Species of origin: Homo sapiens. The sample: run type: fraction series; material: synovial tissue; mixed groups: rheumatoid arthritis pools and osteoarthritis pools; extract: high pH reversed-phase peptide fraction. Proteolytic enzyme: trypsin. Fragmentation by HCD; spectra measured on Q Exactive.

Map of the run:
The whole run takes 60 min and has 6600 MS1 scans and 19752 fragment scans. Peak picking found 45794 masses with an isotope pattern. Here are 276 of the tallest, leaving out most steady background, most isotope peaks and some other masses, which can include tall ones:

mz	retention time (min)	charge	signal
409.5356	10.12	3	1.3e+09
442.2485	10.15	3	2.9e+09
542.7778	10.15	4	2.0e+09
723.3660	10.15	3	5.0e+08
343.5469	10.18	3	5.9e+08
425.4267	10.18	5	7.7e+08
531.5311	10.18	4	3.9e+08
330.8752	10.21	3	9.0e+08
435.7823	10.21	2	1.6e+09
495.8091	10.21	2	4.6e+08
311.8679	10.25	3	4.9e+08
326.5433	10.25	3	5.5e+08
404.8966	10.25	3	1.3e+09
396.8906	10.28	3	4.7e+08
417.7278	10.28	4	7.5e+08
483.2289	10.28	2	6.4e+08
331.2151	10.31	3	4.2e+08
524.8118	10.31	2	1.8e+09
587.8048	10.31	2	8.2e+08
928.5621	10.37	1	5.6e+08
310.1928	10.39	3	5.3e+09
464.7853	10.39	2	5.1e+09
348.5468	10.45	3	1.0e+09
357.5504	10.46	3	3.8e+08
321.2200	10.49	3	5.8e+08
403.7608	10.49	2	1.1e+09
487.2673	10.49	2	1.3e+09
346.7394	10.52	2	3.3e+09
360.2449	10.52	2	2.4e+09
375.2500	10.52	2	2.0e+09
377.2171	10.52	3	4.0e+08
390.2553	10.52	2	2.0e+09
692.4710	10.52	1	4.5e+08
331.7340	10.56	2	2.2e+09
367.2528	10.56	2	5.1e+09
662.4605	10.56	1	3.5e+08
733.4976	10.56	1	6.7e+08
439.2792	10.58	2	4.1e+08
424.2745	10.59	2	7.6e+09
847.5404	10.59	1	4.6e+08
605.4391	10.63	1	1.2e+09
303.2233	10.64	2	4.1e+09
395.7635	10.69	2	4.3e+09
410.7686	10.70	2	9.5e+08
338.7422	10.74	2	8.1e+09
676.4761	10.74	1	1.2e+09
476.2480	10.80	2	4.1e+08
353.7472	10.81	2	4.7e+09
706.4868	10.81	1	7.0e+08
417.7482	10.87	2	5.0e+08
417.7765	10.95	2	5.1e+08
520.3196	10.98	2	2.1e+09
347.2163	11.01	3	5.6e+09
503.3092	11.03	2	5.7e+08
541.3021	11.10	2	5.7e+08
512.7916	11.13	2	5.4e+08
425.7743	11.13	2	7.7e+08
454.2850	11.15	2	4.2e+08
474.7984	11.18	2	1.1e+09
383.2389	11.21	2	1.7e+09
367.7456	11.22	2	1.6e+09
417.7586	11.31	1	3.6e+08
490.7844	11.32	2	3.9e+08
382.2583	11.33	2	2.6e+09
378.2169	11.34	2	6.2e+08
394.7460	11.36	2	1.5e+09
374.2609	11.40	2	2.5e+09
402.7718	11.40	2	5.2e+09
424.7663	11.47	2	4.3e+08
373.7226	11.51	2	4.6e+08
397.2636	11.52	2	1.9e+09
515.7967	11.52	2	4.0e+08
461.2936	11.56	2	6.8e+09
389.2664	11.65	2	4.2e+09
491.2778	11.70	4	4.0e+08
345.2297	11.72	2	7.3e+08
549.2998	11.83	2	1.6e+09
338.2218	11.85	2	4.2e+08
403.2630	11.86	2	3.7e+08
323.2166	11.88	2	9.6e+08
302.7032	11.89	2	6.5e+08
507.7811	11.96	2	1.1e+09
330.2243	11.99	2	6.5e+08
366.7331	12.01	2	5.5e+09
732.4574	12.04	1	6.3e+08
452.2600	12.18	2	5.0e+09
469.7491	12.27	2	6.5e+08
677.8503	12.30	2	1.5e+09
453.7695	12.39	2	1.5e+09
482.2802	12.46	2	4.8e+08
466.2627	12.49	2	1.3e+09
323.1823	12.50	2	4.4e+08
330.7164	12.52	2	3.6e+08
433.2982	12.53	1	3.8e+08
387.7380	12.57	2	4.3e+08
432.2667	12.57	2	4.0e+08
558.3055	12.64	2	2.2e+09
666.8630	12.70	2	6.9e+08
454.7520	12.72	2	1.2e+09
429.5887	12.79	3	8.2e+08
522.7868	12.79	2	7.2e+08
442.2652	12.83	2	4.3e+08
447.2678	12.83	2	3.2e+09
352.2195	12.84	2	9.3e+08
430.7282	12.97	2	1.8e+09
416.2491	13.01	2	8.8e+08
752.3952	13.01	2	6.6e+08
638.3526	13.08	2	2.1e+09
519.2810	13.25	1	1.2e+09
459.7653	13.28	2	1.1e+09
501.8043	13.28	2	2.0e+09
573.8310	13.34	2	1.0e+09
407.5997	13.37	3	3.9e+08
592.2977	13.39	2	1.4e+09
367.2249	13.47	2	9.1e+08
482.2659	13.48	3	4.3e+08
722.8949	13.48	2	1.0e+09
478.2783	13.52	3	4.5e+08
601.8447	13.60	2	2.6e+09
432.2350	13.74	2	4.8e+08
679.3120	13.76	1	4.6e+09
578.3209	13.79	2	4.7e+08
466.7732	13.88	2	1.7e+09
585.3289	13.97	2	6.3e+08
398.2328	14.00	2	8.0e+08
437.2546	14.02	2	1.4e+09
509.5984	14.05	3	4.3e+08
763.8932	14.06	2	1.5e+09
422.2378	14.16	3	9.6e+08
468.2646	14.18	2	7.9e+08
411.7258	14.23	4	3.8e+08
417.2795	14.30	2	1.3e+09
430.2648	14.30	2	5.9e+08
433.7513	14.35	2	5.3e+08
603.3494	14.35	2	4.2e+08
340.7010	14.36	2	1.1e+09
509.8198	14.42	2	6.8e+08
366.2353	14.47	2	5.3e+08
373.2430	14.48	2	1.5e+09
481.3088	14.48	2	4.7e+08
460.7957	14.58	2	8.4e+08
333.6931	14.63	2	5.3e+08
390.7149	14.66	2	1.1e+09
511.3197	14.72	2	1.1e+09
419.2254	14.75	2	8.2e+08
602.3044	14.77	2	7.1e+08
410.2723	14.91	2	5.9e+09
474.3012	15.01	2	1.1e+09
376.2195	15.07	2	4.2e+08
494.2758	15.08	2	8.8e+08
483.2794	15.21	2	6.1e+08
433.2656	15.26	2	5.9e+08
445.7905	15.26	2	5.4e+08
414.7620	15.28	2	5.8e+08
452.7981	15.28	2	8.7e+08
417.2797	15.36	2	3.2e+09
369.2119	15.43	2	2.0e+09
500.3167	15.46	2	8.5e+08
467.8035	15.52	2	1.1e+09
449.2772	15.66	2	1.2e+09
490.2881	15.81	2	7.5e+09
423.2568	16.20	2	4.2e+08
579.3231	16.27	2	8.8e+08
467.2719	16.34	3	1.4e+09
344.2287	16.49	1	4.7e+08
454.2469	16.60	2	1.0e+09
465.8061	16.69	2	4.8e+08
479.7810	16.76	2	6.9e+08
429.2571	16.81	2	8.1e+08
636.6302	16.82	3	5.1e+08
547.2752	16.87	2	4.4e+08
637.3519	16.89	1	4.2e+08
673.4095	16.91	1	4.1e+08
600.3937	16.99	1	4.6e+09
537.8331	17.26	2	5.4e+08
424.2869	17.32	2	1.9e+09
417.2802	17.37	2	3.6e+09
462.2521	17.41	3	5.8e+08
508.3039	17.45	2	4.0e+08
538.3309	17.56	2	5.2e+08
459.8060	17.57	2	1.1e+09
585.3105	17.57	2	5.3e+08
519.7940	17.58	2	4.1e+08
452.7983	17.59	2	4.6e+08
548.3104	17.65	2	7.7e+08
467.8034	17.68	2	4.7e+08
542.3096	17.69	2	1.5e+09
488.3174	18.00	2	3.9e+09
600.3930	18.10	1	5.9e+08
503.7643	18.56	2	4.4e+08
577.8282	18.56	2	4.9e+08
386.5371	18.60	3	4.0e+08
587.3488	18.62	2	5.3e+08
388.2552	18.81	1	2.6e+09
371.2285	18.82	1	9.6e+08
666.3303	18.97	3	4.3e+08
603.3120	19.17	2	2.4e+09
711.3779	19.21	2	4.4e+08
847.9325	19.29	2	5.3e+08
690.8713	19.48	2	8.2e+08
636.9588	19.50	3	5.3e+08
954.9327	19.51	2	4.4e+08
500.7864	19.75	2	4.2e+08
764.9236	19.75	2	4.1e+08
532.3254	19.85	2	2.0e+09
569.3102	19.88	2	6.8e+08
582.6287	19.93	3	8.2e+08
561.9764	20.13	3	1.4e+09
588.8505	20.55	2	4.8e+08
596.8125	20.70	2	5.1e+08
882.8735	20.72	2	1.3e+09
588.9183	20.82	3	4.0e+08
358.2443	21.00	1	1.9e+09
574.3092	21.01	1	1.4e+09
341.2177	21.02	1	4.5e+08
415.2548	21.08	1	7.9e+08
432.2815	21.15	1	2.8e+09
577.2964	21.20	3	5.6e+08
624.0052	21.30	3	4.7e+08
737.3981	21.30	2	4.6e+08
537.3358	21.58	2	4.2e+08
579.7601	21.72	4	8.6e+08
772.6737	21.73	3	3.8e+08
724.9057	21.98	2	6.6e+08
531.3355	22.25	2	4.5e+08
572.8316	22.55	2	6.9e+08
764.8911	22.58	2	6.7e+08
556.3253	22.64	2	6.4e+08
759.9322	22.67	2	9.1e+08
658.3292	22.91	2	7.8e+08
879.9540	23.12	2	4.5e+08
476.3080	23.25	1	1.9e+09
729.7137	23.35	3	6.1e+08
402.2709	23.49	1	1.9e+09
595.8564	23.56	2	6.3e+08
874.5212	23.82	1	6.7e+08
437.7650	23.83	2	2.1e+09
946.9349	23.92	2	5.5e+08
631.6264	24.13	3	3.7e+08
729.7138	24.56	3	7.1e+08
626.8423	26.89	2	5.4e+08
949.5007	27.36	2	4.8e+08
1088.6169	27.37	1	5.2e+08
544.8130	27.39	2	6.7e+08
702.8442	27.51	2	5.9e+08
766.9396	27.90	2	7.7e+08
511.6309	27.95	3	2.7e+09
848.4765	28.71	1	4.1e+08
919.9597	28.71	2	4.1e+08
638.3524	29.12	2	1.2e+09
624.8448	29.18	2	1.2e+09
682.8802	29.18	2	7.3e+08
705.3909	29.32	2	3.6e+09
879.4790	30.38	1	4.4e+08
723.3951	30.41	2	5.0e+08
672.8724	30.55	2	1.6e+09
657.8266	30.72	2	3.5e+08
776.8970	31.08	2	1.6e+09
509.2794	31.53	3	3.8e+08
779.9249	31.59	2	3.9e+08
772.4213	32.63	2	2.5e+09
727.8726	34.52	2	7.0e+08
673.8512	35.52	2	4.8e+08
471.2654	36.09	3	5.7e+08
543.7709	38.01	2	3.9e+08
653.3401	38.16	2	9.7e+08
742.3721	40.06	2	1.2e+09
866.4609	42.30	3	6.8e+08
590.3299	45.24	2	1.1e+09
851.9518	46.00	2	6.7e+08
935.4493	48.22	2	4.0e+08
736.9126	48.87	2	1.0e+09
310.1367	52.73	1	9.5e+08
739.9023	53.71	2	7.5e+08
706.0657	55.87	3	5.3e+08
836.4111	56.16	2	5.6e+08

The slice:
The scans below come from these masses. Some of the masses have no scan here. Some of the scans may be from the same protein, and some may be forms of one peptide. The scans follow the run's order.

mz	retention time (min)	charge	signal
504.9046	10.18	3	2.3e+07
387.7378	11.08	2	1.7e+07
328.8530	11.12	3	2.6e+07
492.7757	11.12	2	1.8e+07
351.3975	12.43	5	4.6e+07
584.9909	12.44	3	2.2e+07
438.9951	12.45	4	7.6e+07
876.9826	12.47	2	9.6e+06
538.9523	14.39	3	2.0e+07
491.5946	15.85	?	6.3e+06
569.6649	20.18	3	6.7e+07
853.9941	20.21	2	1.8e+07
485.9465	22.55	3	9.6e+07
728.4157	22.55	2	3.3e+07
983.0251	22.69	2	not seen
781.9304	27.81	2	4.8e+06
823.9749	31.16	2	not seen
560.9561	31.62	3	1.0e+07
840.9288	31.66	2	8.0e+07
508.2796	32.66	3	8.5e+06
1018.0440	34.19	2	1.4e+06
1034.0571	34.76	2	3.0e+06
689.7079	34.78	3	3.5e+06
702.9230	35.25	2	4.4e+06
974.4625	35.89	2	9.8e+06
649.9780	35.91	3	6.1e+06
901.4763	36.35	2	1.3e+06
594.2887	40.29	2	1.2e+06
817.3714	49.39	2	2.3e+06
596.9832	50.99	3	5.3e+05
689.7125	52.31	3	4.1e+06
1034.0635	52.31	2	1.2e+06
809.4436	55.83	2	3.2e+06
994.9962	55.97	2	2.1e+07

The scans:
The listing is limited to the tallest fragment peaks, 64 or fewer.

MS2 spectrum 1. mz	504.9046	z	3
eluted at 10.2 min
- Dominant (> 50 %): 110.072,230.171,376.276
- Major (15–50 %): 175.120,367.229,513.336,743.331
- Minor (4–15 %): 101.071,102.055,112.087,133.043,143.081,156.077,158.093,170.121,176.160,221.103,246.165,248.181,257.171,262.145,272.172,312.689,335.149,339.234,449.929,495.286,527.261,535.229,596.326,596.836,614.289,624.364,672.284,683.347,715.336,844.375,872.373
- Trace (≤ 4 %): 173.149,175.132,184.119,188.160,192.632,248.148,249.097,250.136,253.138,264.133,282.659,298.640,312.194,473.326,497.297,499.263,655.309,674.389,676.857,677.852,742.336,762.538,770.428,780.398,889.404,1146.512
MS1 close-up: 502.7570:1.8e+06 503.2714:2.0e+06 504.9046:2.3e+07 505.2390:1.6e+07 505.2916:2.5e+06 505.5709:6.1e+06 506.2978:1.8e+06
Top candidate: [TMT6plex]-HQC[Carbamidomethyl]SVHAEC[Carbamidomethyl]R, probability 0.99
From: Nidogen-1 (NID1, P14543)
Interpreted peaks:
immonium H: 110.072
intact tag: 230.171
b1: 367.229
y1: 175.120
immonium Q: 101.071
immonium E: 102.055
immonium C(cam): 133.043
b2: 495.286
a1: 339.234
y1-NH3: 158.093
y4: 535.229
y5: 672.284
y2: 335.149
immonium R-NH3: 112.087
b1^2+: 184.119
b4: 742.336
b2^2+: 248.148
b3: 655.309

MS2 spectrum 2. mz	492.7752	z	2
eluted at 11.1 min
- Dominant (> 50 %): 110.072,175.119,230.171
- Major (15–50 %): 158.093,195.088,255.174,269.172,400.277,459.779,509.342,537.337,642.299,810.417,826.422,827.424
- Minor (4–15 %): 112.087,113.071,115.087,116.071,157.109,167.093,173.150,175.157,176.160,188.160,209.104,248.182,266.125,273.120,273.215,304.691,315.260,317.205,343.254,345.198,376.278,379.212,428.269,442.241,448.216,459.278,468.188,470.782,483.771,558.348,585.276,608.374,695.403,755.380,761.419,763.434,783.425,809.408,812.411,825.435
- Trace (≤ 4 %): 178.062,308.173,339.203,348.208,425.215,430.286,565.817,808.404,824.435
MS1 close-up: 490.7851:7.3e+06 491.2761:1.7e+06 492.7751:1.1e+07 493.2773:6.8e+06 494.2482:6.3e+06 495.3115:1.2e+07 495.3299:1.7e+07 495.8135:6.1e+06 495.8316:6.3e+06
Top candidate: [TMT6plex]-LGHASDR, probability 0.99
From: Transketolase (TKT, P29401)
Interpreted peaks:
y1: 175.119
intact tag: 230.171
immonium H: 110.072
b2: 400.277
b3: 537.337
y6: 642.299
int GH: 195.088
y1-NH3: 158.093
a3: 509.342
a1: 315.260
b1: 343.254
immonium R-NH3: 112.087
int GHA: 266.125
int GH-CO: 167.093
b4: 608.374
int HA: 209.104
y2-NH3: 273.120
y4: 448.216
precursor-H2O^2+: 483.771
y5: 585.276
b5: 695.403
b4^2+: 304.691
y1-H2O: 157.109
b5^2+: 348.208
b5-H2O^2+: 339.203

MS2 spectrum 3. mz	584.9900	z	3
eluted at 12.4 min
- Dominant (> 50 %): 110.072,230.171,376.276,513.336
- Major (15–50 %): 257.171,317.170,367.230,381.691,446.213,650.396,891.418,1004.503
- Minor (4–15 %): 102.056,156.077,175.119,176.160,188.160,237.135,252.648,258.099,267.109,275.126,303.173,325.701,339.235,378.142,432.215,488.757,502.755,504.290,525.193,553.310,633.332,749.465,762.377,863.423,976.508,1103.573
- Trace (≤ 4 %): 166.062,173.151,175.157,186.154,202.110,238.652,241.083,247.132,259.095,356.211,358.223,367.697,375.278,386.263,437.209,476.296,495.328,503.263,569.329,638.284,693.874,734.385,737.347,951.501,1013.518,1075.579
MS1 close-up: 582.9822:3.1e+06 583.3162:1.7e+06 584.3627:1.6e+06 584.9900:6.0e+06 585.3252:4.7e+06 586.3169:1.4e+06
Top candidate: [TMT6plex]-HHEEEIVHHK[TMT6plex], probability 0.99
From: ATPase inhibitor, mitochondrial (ATP5IF1, Q9UII2)
Interpreted peaks:
immonium H: 110.072
y2: 513.336
y1: 376.276
intact tag: 230.171
b5^2+: 446.213
b5: 891.418
b4^2+: 381.691
b1: 367.230
y2^2+: 257.171
y3: 650.396
b6: 1004.503
b3^2+: 317.170
y3^2+: 325.701
b2: 504.290
b4: 762.377
int HH: 275.126
b7: 1103.573
b3: 633.332
a5: 863.423
a6: 976.508
b6^2+: 502.755
int HEEE: 525.193
a1: 339.235
int HE: 267.109
y4: 749.465
b2^2+: 252.648
immonium E: 102.056
int VH: 237.135
y9^2+: 693.874
a2: 476.296
int EE: 259.095
int HH-CO: 247.132
int EE-H2O: 241.083
a7: 1075.579
y2-H2O: 495.328
a4: 734.385
b5-H2O^2+: 437.209

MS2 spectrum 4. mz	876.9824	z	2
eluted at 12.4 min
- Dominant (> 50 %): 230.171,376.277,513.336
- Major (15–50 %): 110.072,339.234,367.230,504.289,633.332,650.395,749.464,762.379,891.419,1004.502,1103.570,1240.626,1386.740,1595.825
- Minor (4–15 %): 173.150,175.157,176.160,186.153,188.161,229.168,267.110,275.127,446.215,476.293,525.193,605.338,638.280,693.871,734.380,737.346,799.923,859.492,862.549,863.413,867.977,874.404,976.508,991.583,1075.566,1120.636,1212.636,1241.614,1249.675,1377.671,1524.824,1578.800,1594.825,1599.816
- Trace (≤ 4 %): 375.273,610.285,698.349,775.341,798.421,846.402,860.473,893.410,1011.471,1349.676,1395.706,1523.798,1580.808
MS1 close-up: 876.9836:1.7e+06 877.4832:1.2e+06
Same neutral mass as scan 3, at another charge and at about the same time. Shared peaks include that scan's b5^2+, b6, b7, y1, y2, y3, y4 and y9^2+.
Top candidate: [TMT6plex]-HHEEEIVHHK[TMT6plex], probability 0.99
From: ATPase inhibitor, mitochondrial (ATP5IF1, Q9UII2)
Interpreted peaks:
intact tag: 230.171
y2: 513.336
y1: 376.277
b1: 367.230
y3: 650.395
b5: 891.419
b6: 1004.502
immonium H: 110.072
b7: 1103.570
a1: 339.234
y9: 1386.740
b4: 762.379
b8: 1240.626
y4: 749.464
b2: 504.289
b3: 633.332
y7: 1120.636
a6: 976.508
y8: 1249.675
int HEEE: 525.193
y6: 991.583
y9^2+: 693.871
a2: 476.293
int HH: 275.127
y5: 862.549
a8: 1212.636
int HE: 267.110
precursor-H2O^2+: 867.977
b5^2+: 446.215
a4: 734.380
a3: 605.338

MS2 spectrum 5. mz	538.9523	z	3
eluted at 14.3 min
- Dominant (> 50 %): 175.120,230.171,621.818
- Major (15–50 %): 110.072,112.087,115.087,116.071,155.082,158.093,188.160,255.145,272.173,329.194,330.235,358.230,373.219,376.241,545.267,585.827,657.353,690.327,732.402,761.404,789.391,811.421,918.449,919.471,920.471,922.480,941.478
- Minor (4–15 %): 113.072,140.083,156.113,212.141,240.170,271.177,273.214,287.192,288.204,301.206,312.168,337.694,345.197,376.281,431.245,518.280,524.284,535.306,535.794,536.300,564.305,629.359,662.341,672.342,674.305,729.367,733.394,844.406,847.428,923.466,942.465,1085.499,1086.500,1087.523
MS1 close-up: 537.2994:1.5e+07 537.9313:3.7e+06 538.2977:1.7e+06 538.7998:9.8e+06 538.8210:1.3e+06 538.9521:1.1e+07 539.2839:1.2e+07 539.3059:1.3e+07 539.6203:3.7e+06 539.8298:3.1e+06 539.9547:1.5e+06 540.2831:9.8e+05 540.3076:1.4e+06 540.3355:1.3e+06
Top candidate: [TMT6plex]-GSGSRPGIEGDTPR, probability 0.99
From: Isoform LCRMP-4 of Dihydropyrimidinase-related protein 3 (DPYSL3, Q14195-2)
Interpreted peaks:
y1: 175.120
intact tag: 230.171
b11^2+: 621.818
y3: 373.219
y2-NH3: 255.145
y1-NH3: 158.093
immonium R-NH3: 112.087
y9: 941.478
b5-NH3: 657.353
b7-NH3: 811.421
y5: 545.267
y2: 272.173
y9-H2O: 923.466
b4: 518.280
y8: 844.406
b3: 431.245
b1: 287.192
b9^2+ isotope: 536.300
b10^2+: 564.305
b5^2+: 337.694
b9^2+: 535.794
b12^2+: 672.342
y6: 674.305

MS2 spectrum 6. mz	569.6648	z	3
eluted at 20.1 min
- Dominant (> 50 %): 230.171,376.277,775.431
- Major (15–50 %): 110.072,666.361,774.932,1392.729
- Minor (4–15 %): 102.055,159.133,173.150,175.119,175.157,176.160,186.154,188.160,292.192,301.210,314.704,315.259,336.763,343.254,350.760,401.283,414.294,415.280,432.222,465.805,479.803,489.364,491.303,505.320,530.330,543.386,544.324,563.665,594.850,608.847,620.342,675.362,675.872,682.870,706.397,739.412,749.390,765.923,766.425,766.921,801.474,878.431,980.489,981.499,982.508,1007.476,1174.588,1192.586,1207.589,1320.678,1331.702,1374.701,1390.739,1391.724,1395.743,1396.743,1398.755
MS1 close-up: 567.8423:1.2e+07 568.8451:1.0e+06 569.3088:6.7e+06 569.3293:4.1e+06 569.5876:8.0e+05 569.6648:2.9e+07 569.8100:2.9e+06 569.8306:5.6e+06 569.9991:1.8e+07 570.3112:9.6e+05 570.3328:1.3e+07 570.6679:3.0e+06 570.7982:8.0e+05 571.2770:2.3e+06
Top candidate: [TMT6plex]-LK[TMT6plex]EEEEDK[TMT6plex], probability 0.99
From: Calreticulin (CALR, P27797)
Interpreted peaks:
intact tag: 230.171
y1: 376.277
b7^2+: 666.361
y2: 491.303
b1: 343.254
y4: 749.390
b3^2+: 415.280
y3: 620.342
y5: 878.431
y7^2+: 682.870
b4^2+: 479.803
a1: 315.259
y6: 1007.476
b5^2+: 544.324
immonium E: 102.055
b2^2+: 350.760
b6^2+: 608.847
b7: 1331.702
precursor-H2O^3+: 563.665

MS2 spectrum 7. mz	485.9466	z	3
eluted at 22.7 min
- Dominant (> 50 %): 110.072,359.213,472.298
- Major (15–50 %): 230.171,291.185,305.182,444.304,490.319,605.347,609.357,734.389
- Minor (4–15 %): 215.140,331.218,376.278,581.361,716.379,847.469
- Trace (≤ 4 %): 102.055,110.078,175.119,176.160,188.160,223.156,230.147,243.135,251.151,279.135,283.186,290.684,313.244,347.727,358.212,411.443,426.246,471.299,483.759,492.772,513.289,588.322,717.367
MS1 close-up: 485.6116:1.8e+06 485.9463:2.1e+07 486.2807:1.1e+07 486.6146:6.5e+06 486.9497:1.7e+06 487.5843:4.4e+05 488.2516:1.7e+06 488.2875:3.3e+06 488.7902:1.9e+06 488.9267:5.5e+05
Top candidate: [TMT6plex]-EIHLEN[Deamidated]NK[TMT6plex], probability 0.99
From: Asporin (ASPN, Q9BXN1)
Interpreted peaks:
immonium H: 110.072
b2: 472.298
b1: 359.213
intact tag: 230.171
b3: 609.357
y2: 490.319
b3^2+: 305.182
y3: 605.347
y4: 734.389
a2: 444.304
y1: 376.278
a3: 581.361
a1: 331.218
y5: 847.469
y4-H2O: 716.379
int LE-CO: 215.140
int IH: 251.151
y4-NH3: 717.367
b6^2+: 483.759
b5^2+: 426.246
y3-NH3: 588.322
int IH-CO: 223.156
immonium E: 102.055
int LE: 243.135
y6^2+: 492.772

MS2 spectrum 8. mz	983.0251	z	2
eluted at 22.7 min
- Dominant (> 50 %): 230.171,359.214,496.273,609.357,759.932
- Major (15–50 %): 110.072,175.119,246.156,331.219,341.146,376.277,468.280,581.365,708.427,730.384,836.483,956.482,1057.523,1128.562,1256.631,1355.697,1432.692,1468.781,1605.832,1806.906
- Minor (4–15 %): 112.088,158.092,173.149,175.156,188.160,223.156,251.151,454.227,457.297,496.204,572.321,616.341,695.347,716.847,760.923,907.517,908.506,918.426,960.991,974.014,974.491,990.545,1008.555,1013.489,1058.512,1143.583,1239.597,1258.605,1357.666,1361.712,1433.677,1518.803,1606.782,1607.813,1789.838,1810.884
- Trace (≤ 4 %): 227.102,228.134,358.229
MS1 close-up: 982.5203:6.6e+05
Top candidate: [TMT6plex]-EHLVQATPENLQEAR at M+1, probability 0.99
From: Inter-alpha-trypsin inhibitor heavy chain H3 (ITIH3, Q06033)
Interpreted peaks:
b2: 496.273
intact tag: 230.171
b3: 609.357
b1: 359.214
y1: 175.119
b4: 708.427
y12: 1355.697
y8: 956.482
y11: 1256.631
b5: 836.483
a1: 331.219
y10: 1128.562
y2: 246.156
a2: 468.280
immonium H: 110.072
y6: 730.384
y13: 1468.781
y9: 1057.523
a3: 581.365
int PEN: 341.146
y14: 1605.832
b6: 907.517
b7: 1008.555
int HL-CO: 223.156
y11-NH3: 1239.597
int HL: 251.151
y1-NH3: 158.092
b7-H2O: 990.545
precursor-NH3^2+: 974.014
y5: 616.341
immonium R-NH3: 112.088
int PENL: 454.227
int PE: 227.102
int VQ: 228.134

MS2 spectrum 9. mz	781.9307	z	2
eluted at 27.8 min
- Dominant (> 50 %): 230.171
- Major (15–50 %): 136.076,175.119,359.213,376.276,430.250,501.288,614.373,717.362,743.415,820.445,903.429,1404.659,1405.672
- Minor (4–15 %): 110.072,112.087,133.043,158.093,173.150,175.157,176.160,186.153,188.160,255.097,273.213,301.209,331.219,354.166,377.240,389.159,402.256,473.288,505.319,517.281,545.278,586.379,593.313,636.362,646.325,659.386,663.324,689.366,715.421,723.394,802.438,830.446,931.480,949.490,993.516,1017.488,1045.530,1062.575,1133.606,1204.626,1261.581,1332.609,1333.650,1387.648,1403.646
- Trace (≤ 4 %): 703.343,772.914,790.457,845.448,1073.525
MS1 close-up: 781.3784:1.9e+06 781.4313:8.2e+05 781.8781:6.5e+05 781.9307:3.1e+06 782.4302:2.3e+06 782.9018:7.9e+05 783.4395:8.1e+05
Top candidate: [TMT6plex]-EAALEPSMEK[TMT6plex], probability 0.99
From: Growth hormone-inducible transmembrane protein (GHITM, Q9H3K2)
Interpreted peaks:
intact tag: 230.171
y5: 820.445
b5: 743.415
b3: 501.288
y1: 376.276
b2: 430.250
b4: 614.373
b1: 359.213
a2: 402.256
a1: 331.219
y6: 949.490
y2: 505.319
a5: 715.421
y7: 1062.575
y5-H2O: 802.438
a4: 586.379
y3: 636.362
y6-H2O: 931.480
a3: 473.288
y8: 1133.606
y4: 723.394
Likely also present: [TMT6plex]-AEDTAIYYC[Carbamidomethyl]AR, 2+, precursor 781.38. Ions: y1 175.119, b3 545.278, b4 646.325, b5 717.362, b6 830.446, b7 993.516, y8 1017.488, b10 1387.648

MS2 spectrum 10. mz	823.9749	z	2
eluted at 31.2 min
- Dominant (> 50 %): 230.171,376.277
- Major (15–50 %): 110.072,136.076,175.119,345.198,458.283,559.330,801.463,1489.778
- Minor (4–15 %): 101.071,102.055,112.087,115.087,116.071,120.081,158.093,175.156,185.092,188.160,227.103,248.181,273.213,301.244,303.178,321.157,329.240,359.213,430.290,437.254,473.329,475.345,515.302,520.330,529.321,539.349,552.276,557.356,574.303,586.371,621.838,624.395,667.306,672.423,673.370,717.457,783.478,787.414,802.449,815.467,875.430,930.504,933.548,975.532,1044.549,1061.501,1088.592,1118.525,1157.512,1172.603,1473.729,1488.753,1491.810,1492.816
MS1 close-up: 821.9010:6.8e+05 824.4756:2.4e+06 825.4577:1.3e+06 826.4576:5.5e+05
Top candidate: [TMT6plex]-DLTLEENQVK[TMT6plex], probability 0.99
From: Structural maintenance of chromosomes protein 1A (SMC1A, Q14683)
Interpreted peaks:
intact tag: 230.171
y1: 376.277
b1: 345.198
b3: 559.330
b2: 458.283
b5: 801.463
y3-NH3: 586.371
immonium E: 102.055
b8: 1172.603
y2: 475.345
b6: 930.504
immonium Q: 101.071
b4: 672.423
a2: 430.290
b7: 1044.549
y6: 975.532
precursor-NH3^2+: 815.467

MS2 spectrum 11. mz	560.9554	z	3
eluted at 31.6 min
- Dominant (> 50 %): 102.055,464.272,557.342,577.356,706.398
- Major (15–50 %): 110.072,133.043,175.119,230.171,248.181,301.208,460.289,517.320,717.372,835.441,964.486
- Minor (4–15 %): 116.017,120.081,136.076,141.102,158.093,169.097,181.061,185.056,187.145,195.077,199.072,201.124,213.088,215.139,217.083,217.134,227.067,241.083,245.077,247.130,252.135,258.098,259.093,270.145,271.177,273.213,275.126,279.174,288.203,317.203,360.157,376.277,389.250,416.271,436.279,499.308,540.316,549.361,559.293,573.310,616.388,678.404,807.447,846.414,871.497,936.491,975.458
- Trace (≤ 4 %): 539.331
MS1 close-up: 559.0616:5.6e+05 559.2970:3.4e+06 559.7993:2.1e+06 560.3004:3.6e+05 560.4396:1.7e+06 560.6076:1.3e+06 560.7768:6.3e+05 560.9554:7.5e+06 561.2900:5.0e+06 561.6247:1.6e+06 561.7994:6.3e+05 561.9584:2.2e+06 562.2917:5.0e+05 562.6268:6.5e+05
Top candidate: [TMT6plex]-AYLEEEC[Carbamidomethyl]PATLR, probability 0.99
From: Zinc-alpha-2-glycoprotein (AZGP1, P25311)
Interpreted peaks:
y5: 557.342
b2: 464.272
b4: 706.398
immonium E: 102.055
b3: 577.356
b5: 835.441
immonium C(cam): 133.043
b1: 301.208
y1: 175.119
y6: 717.372
y4: 460.289
intact tag: 230.171
b6: 964.486
int EE-H2O: 241.083
a3: 549.361
y5^2+: 279.174
a2: 436.279
y3: 389.250
a5: 807.447
a4: 678.404
immonium Y: 136.076
int PAT: 270.145
y5-NH3: 540.316
y7: 846.414
int PA: 169.097
int EE: 259.093
a1: 273.213
y1-NH3: 158.093
a6: 936.491
int TL-CO: 187.145
int PA-CO: 141.102
int PAT-H2O: 252.135
y2: 288.203
int TL: 215.139
y8: 975.458
y2-NH3: 271.177
y5-H2O: 539.331

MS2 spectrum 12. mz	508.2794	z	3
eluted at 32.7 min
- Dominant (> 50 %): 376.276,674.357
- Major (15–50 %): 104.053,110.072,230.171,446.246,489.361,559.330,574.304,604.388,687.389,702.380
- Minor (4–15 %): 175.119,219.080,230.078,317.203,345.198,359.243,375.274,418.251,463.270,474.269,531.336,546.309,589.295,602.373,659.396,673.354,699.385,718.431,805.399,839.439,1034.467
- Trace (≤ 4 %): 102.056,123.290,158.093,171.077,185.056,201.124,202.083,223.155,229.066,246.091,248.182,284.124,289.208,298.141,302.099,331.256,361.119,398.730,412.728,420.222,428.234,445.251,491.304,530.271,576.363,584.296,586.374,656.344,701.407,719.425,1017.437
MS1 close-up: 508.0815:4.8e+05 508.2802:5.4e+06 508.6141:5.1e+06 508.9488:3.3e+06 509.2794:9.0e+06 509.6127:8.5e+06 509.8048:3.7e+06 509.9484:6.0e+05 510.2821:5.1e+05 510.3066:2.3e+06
Top candidate: [TMT6plex]-SEIDMNDIK[TMT6plex], probability 0.99
From: Annexin A1 (ANXA1, P04083)
Interpreted peaks:
y1: 376.276
b4: 674.357
b2: 446.246
y2: 489.361
immonium M: 104.053
intact tag: 230.171
y3: 604.388
b3: 559.330
a2: 418.251
b5: 805.399
b7: 1034.467
b1: 317.203
a3: 531.336
y4: 718.431
int ND: 230.078
b7-NH3: 1017.437
y4-NH3: 701.407
int MN: 246.091
b2-H2O: 428.234
a1: 289.208
b4-H2O: 656.344
y3-H2O: 586.374
int ND-CO: 202.083
immonium E: 102.056
int DMN: 361.119
Likely also present: [TMT6plex]-DTQIHLDDALR, 3+, precursor 509.28. Ions: y1 175.119, y3 359.243, y4 474.269, b3 574.304, y5 589.295, b4 687.389, y6 702.380, y7 839.439

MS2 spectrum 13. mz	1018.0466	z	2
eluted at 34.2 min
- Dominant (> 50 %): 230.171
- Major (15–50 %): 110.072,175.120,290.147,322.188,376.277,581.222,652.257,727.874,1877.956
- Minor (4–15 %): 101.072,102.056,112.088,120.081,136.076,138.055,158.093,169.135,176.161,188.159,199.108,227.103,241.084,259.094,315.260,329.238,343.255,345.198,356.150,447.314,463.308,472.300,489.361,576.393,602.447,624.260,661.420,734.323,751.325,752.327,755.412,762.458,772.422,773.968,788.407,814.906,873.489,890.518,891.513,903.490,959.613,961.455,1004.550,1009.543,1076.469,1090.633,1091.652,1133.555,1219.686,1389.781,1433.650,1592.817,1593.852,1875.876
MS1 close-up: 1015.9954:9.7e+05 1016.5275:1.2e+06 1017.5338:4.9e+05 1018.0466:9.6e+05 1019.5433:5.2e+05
Top candidate: [Acetyl]-MEADK[TMT6plex]DDTQQILK[TMT6plex], probability 0.99
From: N-myc-interactor (NMI, Q13287)
Interpreted peaks:
intact tag: 230.171
y1: 376.277
y9^2+: 773.968
y2: 489.361
precursor-NH3^2+: 1009.543
immonium E: 102.056
b10: 1433.650
b6: 961.455
immonium Q: 101.072
y6: 959.613
y3: 602.447

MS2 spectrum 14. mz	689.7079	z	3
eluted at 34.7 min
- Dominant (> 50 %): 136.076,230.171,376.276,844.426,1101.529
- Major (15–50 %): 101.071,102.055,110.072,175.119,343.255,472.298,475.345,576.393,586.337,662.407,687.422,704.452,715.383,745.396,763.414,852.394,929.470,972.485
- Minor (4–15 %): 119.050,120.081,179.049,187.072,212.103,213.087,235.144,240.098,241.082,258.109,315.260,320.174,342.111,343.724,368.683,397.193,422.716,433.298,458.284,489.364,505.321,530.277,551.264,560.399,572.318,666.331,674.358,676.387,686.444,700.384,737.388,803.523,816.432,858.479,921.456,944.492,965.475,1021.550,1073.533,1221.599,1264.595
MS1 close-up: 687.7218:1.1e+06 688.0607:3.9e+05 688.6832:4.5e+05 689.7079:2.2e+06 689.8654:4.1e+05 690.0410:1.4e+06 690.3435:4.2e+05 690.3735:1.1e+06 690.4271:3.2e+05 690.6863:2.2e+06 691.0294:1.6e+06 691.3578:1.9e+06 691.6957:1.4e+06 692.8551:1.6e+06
Top candidate: [TMT6plex]-IENEEQEYVQTVK[TMT6plex], probability 0.99
From: Annexin A1 (ANXA1, P04083)
Interpreted peaks:
y1: 376.276
immonium Y: 136.076
b7: 1101.529
intact tag: 230.171
b5: 844.426
y3: 576.393
b4: 715.383
y2: 475.345
y4: 704.452
immonium E: 102.055
b6: 972.485
b3: 586.337
b1: 343.255
y4-NH3: 687.422
b2: 472.298
immonium Q: 101.071
int EQ: 258.109
y5: 803.523
b8: 1264.595
y4-H2O: 686.444
int EQ-H2O: 240.098
a7: 1073.533
a1: 315.260
a5: 816.432
y4-H2O^2+: 343.724
a6: 944.492

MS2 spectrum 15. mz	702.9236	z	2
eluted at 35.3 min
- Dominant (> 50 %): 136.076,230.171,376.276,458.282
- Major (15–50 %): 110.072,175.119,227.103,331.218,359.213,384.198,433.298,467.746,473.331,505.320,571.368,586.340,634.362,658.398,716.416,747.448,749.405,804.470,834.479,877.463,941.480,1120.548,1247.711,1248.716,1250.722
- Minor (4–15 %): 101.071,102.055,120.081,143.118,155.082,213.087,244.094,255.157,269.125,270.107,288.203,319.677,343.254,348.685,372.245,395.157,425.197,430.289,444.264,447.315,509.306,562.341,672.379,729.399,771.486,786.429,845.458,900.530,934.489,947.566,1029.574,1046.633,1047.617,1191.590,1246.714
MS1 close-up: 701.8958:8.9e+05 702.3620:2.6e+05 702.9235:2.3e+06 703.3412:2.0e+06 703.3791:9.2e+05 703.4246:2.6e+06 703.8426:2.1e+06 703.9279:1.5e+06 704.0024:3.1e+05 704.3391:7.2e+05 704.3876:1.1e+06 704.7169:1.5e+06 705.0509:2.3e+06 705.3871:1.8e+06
Top candidate: [TMT6plex]-EVLSLEEK[TMT6plex], probability 0.99
From: Glutamine--fructose-6-phosphate aminotransferase [isomerizing] 2 (GFPT2, O94808) (or a close relative)
Interpreted peaks:
intact tag: 230.171
y1: 376.276
b2: 458.282
b1: 359.213
y3: 634.362
y2: 505.320
y5: 834.479
b3: 571.368
b4: 658.398
y4: 747.448
a1: 331.218
immonium E: 102.055
y6: 947.566
b6: 900.530
a2: 430.289
y7: 1046.633
b7: 1029.574
b5: 771.486

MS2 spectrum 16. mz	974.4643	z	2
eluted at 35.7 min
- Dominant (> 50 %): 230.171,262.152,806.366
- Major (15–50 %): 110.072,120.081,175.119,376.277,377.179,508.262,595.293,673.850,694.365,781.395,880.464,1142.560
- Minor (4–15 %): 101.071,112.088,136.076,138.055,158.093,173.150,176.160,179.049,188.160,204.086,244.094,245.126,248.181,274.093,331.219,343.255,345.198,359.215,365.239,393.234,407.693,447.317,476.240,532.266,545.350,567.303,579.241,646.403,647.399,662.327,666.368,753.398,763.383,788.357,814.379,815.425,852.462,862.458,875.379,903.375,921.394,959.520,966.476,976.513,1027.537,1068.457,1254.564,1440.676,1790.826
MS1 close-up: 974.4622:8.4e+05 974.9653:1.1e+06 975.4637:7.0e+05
Top candidate: [TMT6plex]-YDSVSVFN[Deamidated]GAVSDDSR, probability 0.99
From: Procollagen C-endopeptidase enhancer 1 (PCOLCE, Q15113)
Interpreted peaks:
y2: 262.152
y8: 806.366
intact tag: 230.171
b2: 508.262
b8: 1142.560
b3: 595.293
b5: 781.395
y3: 377.179
y1: 175.119
b6: 880.464
b4: 694.365
immonium F: 120.081
b1: 393.234
y9: 921.394
y1-NH3: 158.093
b6-H2O: 862.458
a4: 666.368
b7: 1027.537
b5-H2O: 763.383
y10: 1068.457
a1: 365.239
y14: 1440.676
immonium Y: 136.076
y2-NH3: 245.126
y12: 1254.564
y8-H2O: 788.357
immonium R-NH3: 112.088
a3: 567.303
y9-H2O: 903.375
int N[Deamidated]GA: 244.094
a5: 753.398
y5: 579.241

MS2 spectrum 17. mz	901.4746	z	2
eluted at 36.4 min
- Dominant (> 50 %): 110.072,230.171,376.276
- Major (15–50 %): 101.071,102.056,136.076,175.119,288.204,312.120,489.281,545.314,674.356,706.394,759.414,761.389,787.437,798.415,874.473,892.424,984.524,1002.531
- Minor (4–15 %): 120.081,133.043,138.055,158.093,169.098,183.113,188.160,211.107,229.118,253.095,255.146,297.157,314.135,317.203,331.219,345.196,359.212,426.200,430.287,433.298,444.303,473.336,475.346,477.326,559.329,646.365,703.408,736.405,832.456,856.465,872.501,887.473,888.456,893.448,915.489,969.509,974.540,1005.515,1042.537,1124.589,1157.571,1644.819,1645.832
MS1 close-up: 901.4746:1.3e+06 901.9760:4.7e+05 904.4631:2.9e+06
Top candidate: [TMT6plex]-EISVNDLNESSIPR, probability 0.90
From: Motile sperm domain-containing protein 2 (MOSPD2, Q8NHP6)
Interpreted peaks:
intact tag: 230.171
y1: 175.119
immonium E: 102.056
b1: 359.212
a1: 331.219
b3: 559.329
b6: 887.473
y8: 915.489
a2: 444.303
y1-NH3: 158.093
y2-NH3: 255.146

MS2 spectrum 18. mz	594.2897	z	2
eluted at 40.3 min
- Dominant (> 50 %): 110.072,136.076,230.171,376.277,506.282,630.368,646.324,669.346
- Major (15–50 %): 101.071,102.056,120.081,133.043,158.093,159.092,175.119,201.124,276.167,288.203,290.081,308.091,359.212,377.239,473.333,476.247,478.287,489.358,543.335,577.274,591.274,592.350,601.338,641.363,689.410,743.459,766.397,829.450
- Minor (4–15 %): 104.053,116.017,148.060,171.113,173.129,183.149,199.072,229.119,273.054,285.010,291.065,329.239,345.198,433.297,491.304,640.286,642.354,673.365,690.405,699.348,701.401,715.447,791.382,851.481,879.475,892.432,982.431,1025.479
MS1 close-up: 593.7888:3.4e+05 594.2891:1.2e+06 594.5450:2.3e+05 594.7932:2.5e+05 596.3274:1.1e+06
Top candidate: [TMT6plex]-FEYPIC[Carbamidomethyl]E at M+1, probability 0.98
From: Complement factor H-related protein 5 (CFHR5, Q9BXR6)
Interpreted peaks:
b3: 669.346
intact tag: 230.171
b2: 506.282
immonium Y: 136.076
immonium C(cam): 133.043
immonium F: 120.081
immonium E: 102.056
y2: 308.091
b4: 766.397
y2-H2O: 290.081
b1: 377.239
a2: 478.287
y1: 148.060
b5: 879.475

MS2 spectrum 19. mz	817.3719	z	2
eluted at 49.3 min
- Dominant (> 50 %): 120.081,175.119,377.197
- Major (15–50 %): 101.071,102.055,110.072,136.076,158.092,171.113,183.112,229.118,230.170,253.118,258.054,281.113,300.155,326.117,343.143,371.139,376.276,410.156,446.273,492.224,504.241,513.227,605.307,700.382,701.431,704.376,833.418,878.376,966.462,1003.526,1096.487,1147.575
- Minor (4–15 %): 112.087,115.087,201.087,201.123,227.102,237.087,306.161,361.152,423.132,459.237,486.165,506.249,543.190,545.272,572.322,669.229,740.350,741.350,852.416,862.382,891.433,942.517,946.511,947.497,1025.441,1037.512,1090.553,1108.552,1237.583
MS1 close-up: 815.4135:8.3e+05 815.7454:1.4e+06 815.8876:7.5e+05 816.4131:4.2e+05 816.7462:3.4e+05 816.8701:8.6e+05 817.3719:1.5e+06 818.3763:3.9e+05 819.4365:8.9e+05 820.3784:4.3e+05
Top candidate: none found

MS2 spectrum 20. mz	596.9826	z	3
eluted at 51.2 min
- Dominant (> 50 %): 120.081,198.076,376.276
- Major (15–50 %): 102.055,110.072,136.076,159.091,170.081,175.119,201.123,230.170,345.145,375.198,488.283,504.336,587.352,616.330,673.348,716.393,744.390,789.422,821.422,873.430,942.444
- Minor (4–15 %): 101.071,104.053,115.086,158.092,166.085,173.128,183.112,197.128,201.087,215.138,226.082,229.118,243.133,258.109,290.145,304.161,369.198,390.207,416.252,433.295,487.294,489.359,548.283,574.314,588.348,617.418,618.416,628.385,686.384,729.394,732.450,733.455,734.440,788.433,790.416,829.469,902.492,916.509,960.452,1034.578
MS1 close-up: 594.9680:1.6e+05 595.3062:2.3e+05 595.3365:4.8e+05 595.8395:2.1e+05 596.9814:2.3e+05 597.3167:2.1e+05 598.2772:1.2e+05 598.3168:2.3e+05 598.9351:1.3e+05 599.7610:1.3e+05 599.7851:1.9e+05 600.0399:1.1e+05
Top candidate: [TMT6plex]-WAEGAESLEVLAER, probability 0.99
From: [F-actin]-monooxygenase MICAL1 (MICAL1, Q8TDZ2)
Interpreted peaks:
y1: 175.119
immonium E: 102.055
intact tag: 230.170
y6: 716.393
b4: 673.348
y5: 587.352
y4: 488.283
b5: 744.390
y3: 375.198
b6: 873.430
b7-H2O: 942.444
b3: 616.330
immonium W: 159.091
b7: 960.452
y2: 304.161
y1-NH3: 158.092
y7: 829.469
b1: 416.252
y8: 916.509
int AEG: 258.109

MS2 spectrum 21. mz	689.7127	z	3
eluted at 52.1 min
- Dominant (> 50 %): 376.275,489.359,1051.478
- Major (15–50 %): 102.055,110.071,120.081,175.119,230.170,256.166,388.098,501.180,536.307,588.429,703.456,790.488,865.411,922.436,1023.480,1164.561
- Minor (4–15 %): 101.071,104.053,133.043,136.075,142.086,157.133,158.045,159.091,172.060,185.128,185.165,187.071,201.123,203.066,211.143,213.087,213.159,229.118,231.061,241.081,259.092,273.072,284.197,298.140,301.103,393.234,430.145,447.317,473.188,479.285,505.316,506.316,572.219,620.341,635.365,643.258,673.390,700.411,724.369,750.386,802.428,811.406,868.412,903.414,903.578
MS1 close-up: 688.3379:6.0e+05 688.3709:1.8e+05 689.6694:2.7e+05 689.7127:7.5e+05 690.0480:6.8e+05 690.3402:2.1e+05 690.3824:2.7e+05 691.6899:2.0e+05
Top candidate: [TMT6plex]-YIEDDGEIISDVLK[TMT6plex], probability 0.99
From: CD109 antigen (CD109, Q6YHK3)
Interpreted peaks:
y1: 376.275
b7: 1051.478
y2: 489.359
intact tag: 230.170
y5: 790.488
immonium E: 102.055
b6: 922.436
b8: 1164.561
b5: 865.411
y3: 588.429
y4: 703.456
a7: 1023.480
immonium Y: 136.075
int DD: 231.061
b2: 506.316
b4: 750.386
int GE: 187.071
int IS: 201.123
b1: 393.234
int VL-CO: 185.165
b3: 635.365
y6: 903.578
int SD: 203.066
int IEDD: 473.188
int VL: 213.159

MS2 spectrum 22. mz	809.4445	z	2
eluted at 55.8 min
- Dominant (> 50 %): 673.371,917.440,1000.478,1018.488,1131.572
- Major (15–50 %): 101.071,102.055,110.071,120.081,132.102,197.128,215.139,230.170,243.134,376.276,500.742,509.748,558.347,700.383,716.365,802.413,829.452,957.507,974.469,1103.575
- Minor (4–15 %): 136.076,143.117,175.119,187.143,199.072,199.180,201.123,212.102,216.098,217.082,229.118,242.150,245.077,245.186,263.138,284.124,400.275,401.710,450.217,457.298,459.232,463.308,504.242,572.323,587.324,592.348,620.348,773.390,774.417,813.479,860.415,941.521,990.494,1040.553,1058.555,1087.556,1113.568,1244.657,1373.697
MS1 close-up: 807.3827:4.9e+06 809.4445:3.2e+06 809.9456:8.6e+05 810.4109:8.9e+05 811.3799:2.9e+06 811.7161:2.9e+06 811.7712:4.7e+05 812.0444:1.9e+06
Top candidate: [TMT6plex]-GLGTDEDTLIEIL, probability 0.99
From: Annexin A1 (ANXA1, P04083)
Interpreted peaks:
b8: 1018.488
b7: 917.440
b8-H2O: 1000.478
b9: 1131.572
b5: 673.371
intact tag: 230.170
int TL: 215.139
b6: 802.413
immonium E: 102.055
int IE: 243.134
b4: 558.347
a9: 1103.575
int TL-H2O: 197.128
y1: 132.102
y2: 245.186
int DE: 245.077
b2: 400.275
b9-H2O: 1113.568
b10: 1244.657
b11: 1373.697
int TD-H2O: 199.072
b3: 457.298
a8: 990.494
int TL-CO: 187.143
int TD: 217.082
a6: 774.417

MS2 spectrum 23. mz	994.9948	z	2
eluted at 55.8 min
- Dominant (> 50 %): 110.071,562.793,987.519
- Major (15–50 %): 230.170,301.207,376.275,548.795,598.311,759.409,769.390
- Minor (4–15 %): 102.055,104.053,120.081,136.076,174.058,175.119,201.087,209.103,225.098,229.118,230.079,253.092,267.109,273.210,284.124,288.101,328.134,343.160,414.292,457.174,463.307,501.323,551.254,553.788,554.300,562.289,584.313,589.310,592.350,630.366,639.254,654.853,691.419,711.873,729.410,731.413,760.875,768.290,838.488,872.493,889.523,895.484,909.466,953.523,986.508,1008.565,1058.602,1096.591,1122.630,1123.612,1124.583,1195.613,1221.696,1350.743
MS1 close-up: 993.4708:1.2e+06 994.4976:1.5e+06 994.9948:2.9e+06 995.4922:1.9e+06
Top candidate: [Acetyl]-MNVDHEVNLLVEEIHR, probability 0.90
From: Costars family protein ABRACL (ABRACL, Q9P1F3)
Interpreted peaks:
immonium H: 110.071
y1: 175.119
y10: 1221.696
b2: 288.101
y9: 1122.630
immonium E: 102.055
y8: 1008.565
int EVN: 343.160
y11: 1350.743
y4: 554.300
b5: 639.254
y7: 895.484
immonium M: 104.053
b1: 174.058
b6: 768.290
Likely also present: [TMT6plex]-AISEELDHALNDMTSI, 2+, precursor 994.50. Ions: b2 414.292, b3 501.323, b4 630.366, b5 759.409, b6 872.493, b7 987.519, b8 1124.583, b9 1195.613

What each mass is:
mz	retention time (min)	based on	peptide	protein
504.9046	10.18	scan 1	[TMT6plex]-HQC[Carbamidomethyl]SVHAEC[Carbamidomethyl]R	NID1
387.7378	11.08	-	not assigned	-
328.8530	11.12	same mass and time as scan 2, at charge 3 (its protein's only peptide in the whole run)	[TMT6plex]-LGHASDR	TKT (rests on one peptide)
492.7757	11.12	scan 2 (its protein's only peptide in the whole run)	[TMT6plex]-LGHASDR	TKT (rests on one peptide)
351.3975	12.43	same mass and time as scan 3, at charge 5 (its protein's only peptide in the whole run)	[TMT6plex]-HHEEEIVHHK[TMT6plex]	ATP5IF1 (rests on one peptide)
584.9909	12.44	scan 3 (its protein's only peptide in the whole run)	[TMT6plex]-HHEEEIVHHK[TMT6plex]	ATP5IF1 (rests on one peptide)
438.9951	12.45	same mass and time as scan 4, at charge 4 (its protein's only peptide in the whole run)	[TMT6plex]-HHEEEIVHHK[TMT6plex]	ATP5IF1 (rests on one peptide)
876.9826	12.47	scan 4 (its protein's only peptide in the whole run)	[TMT6plex]-HHEEEIVHHK[TMT6plex]	ATP5IF1 (rests on one peptide)
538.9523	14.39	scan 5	[TMT6plex]-GSGSRPGIEGDTPR	DPYSL3
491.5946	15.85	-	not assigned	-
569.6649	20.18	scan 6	[TMT6plex]-LK[TMT6plex]EEEEDK[TMT6plex]	CALR
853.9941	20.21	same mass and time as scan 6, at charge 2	[TMT6plex]-LK[TMT6plex]EEEEDK[TMT6plex]	CALR
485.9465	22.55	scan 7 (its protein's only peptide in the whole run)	[TMT6plex]-EIHLEN[Deamidated]NK[TMT6plex]	ASPN (rests on one peptide)
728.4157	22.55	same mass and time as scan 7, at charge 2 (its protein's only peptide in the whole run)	[TMT6plex]-EIHLEN[Deamidated]NK[TMT6plex]	ASPN (rests on one peptide)
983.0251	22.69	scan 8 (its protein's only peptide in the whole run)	[TMT6plex]-EHLVQATPENLQEAR at M+1	ITIH3 (rests on one peptide)
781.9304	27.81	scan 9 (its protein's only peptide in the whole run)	[TMT6plex]-EAALEPSMEK[TMT6plex]	GHITM (rests on one peptide)
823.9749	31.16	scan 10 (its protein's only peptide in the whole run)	[TMT6plex]-DLTLEENQVK[TMT6plex]	SMC1A (rests on one peptide)
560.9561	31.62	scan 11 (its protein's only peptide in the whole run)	[TMT6plex]-AYLEEEC[Carbamidomethyl]PATLR	AZGP1 (rests on one peptide)
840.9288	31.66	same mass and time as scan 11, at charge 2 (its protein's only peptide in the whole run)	[TMT6plex]-AYLEEEC[Carbamidomethyl]PATLR	AZGP1 (rests on one peptide)
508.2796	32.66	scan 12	[TMT6plex]-SEIDMNDIK[TMT6plex]	ANXA1
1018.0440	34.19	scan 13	[Acetyl]-MEADK[TMT6plex]DDTQQILK[TMT6plex]	NMI
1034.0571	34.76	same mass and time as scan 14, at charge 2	[TMT6plex]-IENEEQEYVQTVK[TMT6plex]	ANXA1
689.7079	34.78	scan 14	[TMT6plex]-IENEEQEYVQTVK[TMT6plex]	ANXA1
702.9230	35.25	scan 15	[TMT6plex]-EVLSLEEK[TMT6plex]	GFPT2 (or a close relative)
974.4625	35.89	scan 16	[TMT6plex]-YDSVSVFN[Deamidated]GAVSDDSR	PCOLCE
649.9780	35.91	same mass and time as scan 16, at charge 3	[TMT6plex]-YDSVSVFN[Deamidated]GAVSDDSR	PCOLCE
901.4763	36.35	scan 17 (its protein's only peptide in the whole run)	[TMT6plex]-EISVNDLNESSIPR	MOSPD2 (rests on one peptide)
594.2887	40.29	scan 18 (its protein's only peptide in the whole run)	[TMT6plex]-FEYPIC[Carbamidomethyl]E at M+1	CFHR5 (rests on one peptide)
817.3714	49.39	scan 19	not assigned	-
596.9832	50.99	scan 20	[TMT6plex]-WAEGAESLEVLAER	MICAL1
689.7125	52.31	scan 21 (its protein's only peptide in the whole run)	[TMT6plex]-YIEDDGEIISDVLK[TMT6plex]	CD109 (rests on one peptide)
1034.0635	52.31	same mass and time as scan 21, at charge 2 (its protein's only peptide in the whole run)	[TMT6plex]-YIEDDGEIISDVLK[TMT6plex]	CD109 (rests on one peptide)
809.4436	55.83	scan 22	[TMT6plex]-GLGTDEDTLIEIL	ANXA1
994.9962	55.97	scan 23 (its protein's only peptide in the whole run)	[Acetyl]-MNVDHEVNLLVEEIHR	ABRACL (rests on one peptide)

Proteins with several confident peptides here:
- Scans 12, 14 and 22: 3 peptides of Annexin A1 (ANXA1, P04083). These scans cover residues 14-26, 129-141 and 304-312 of its 346 residues.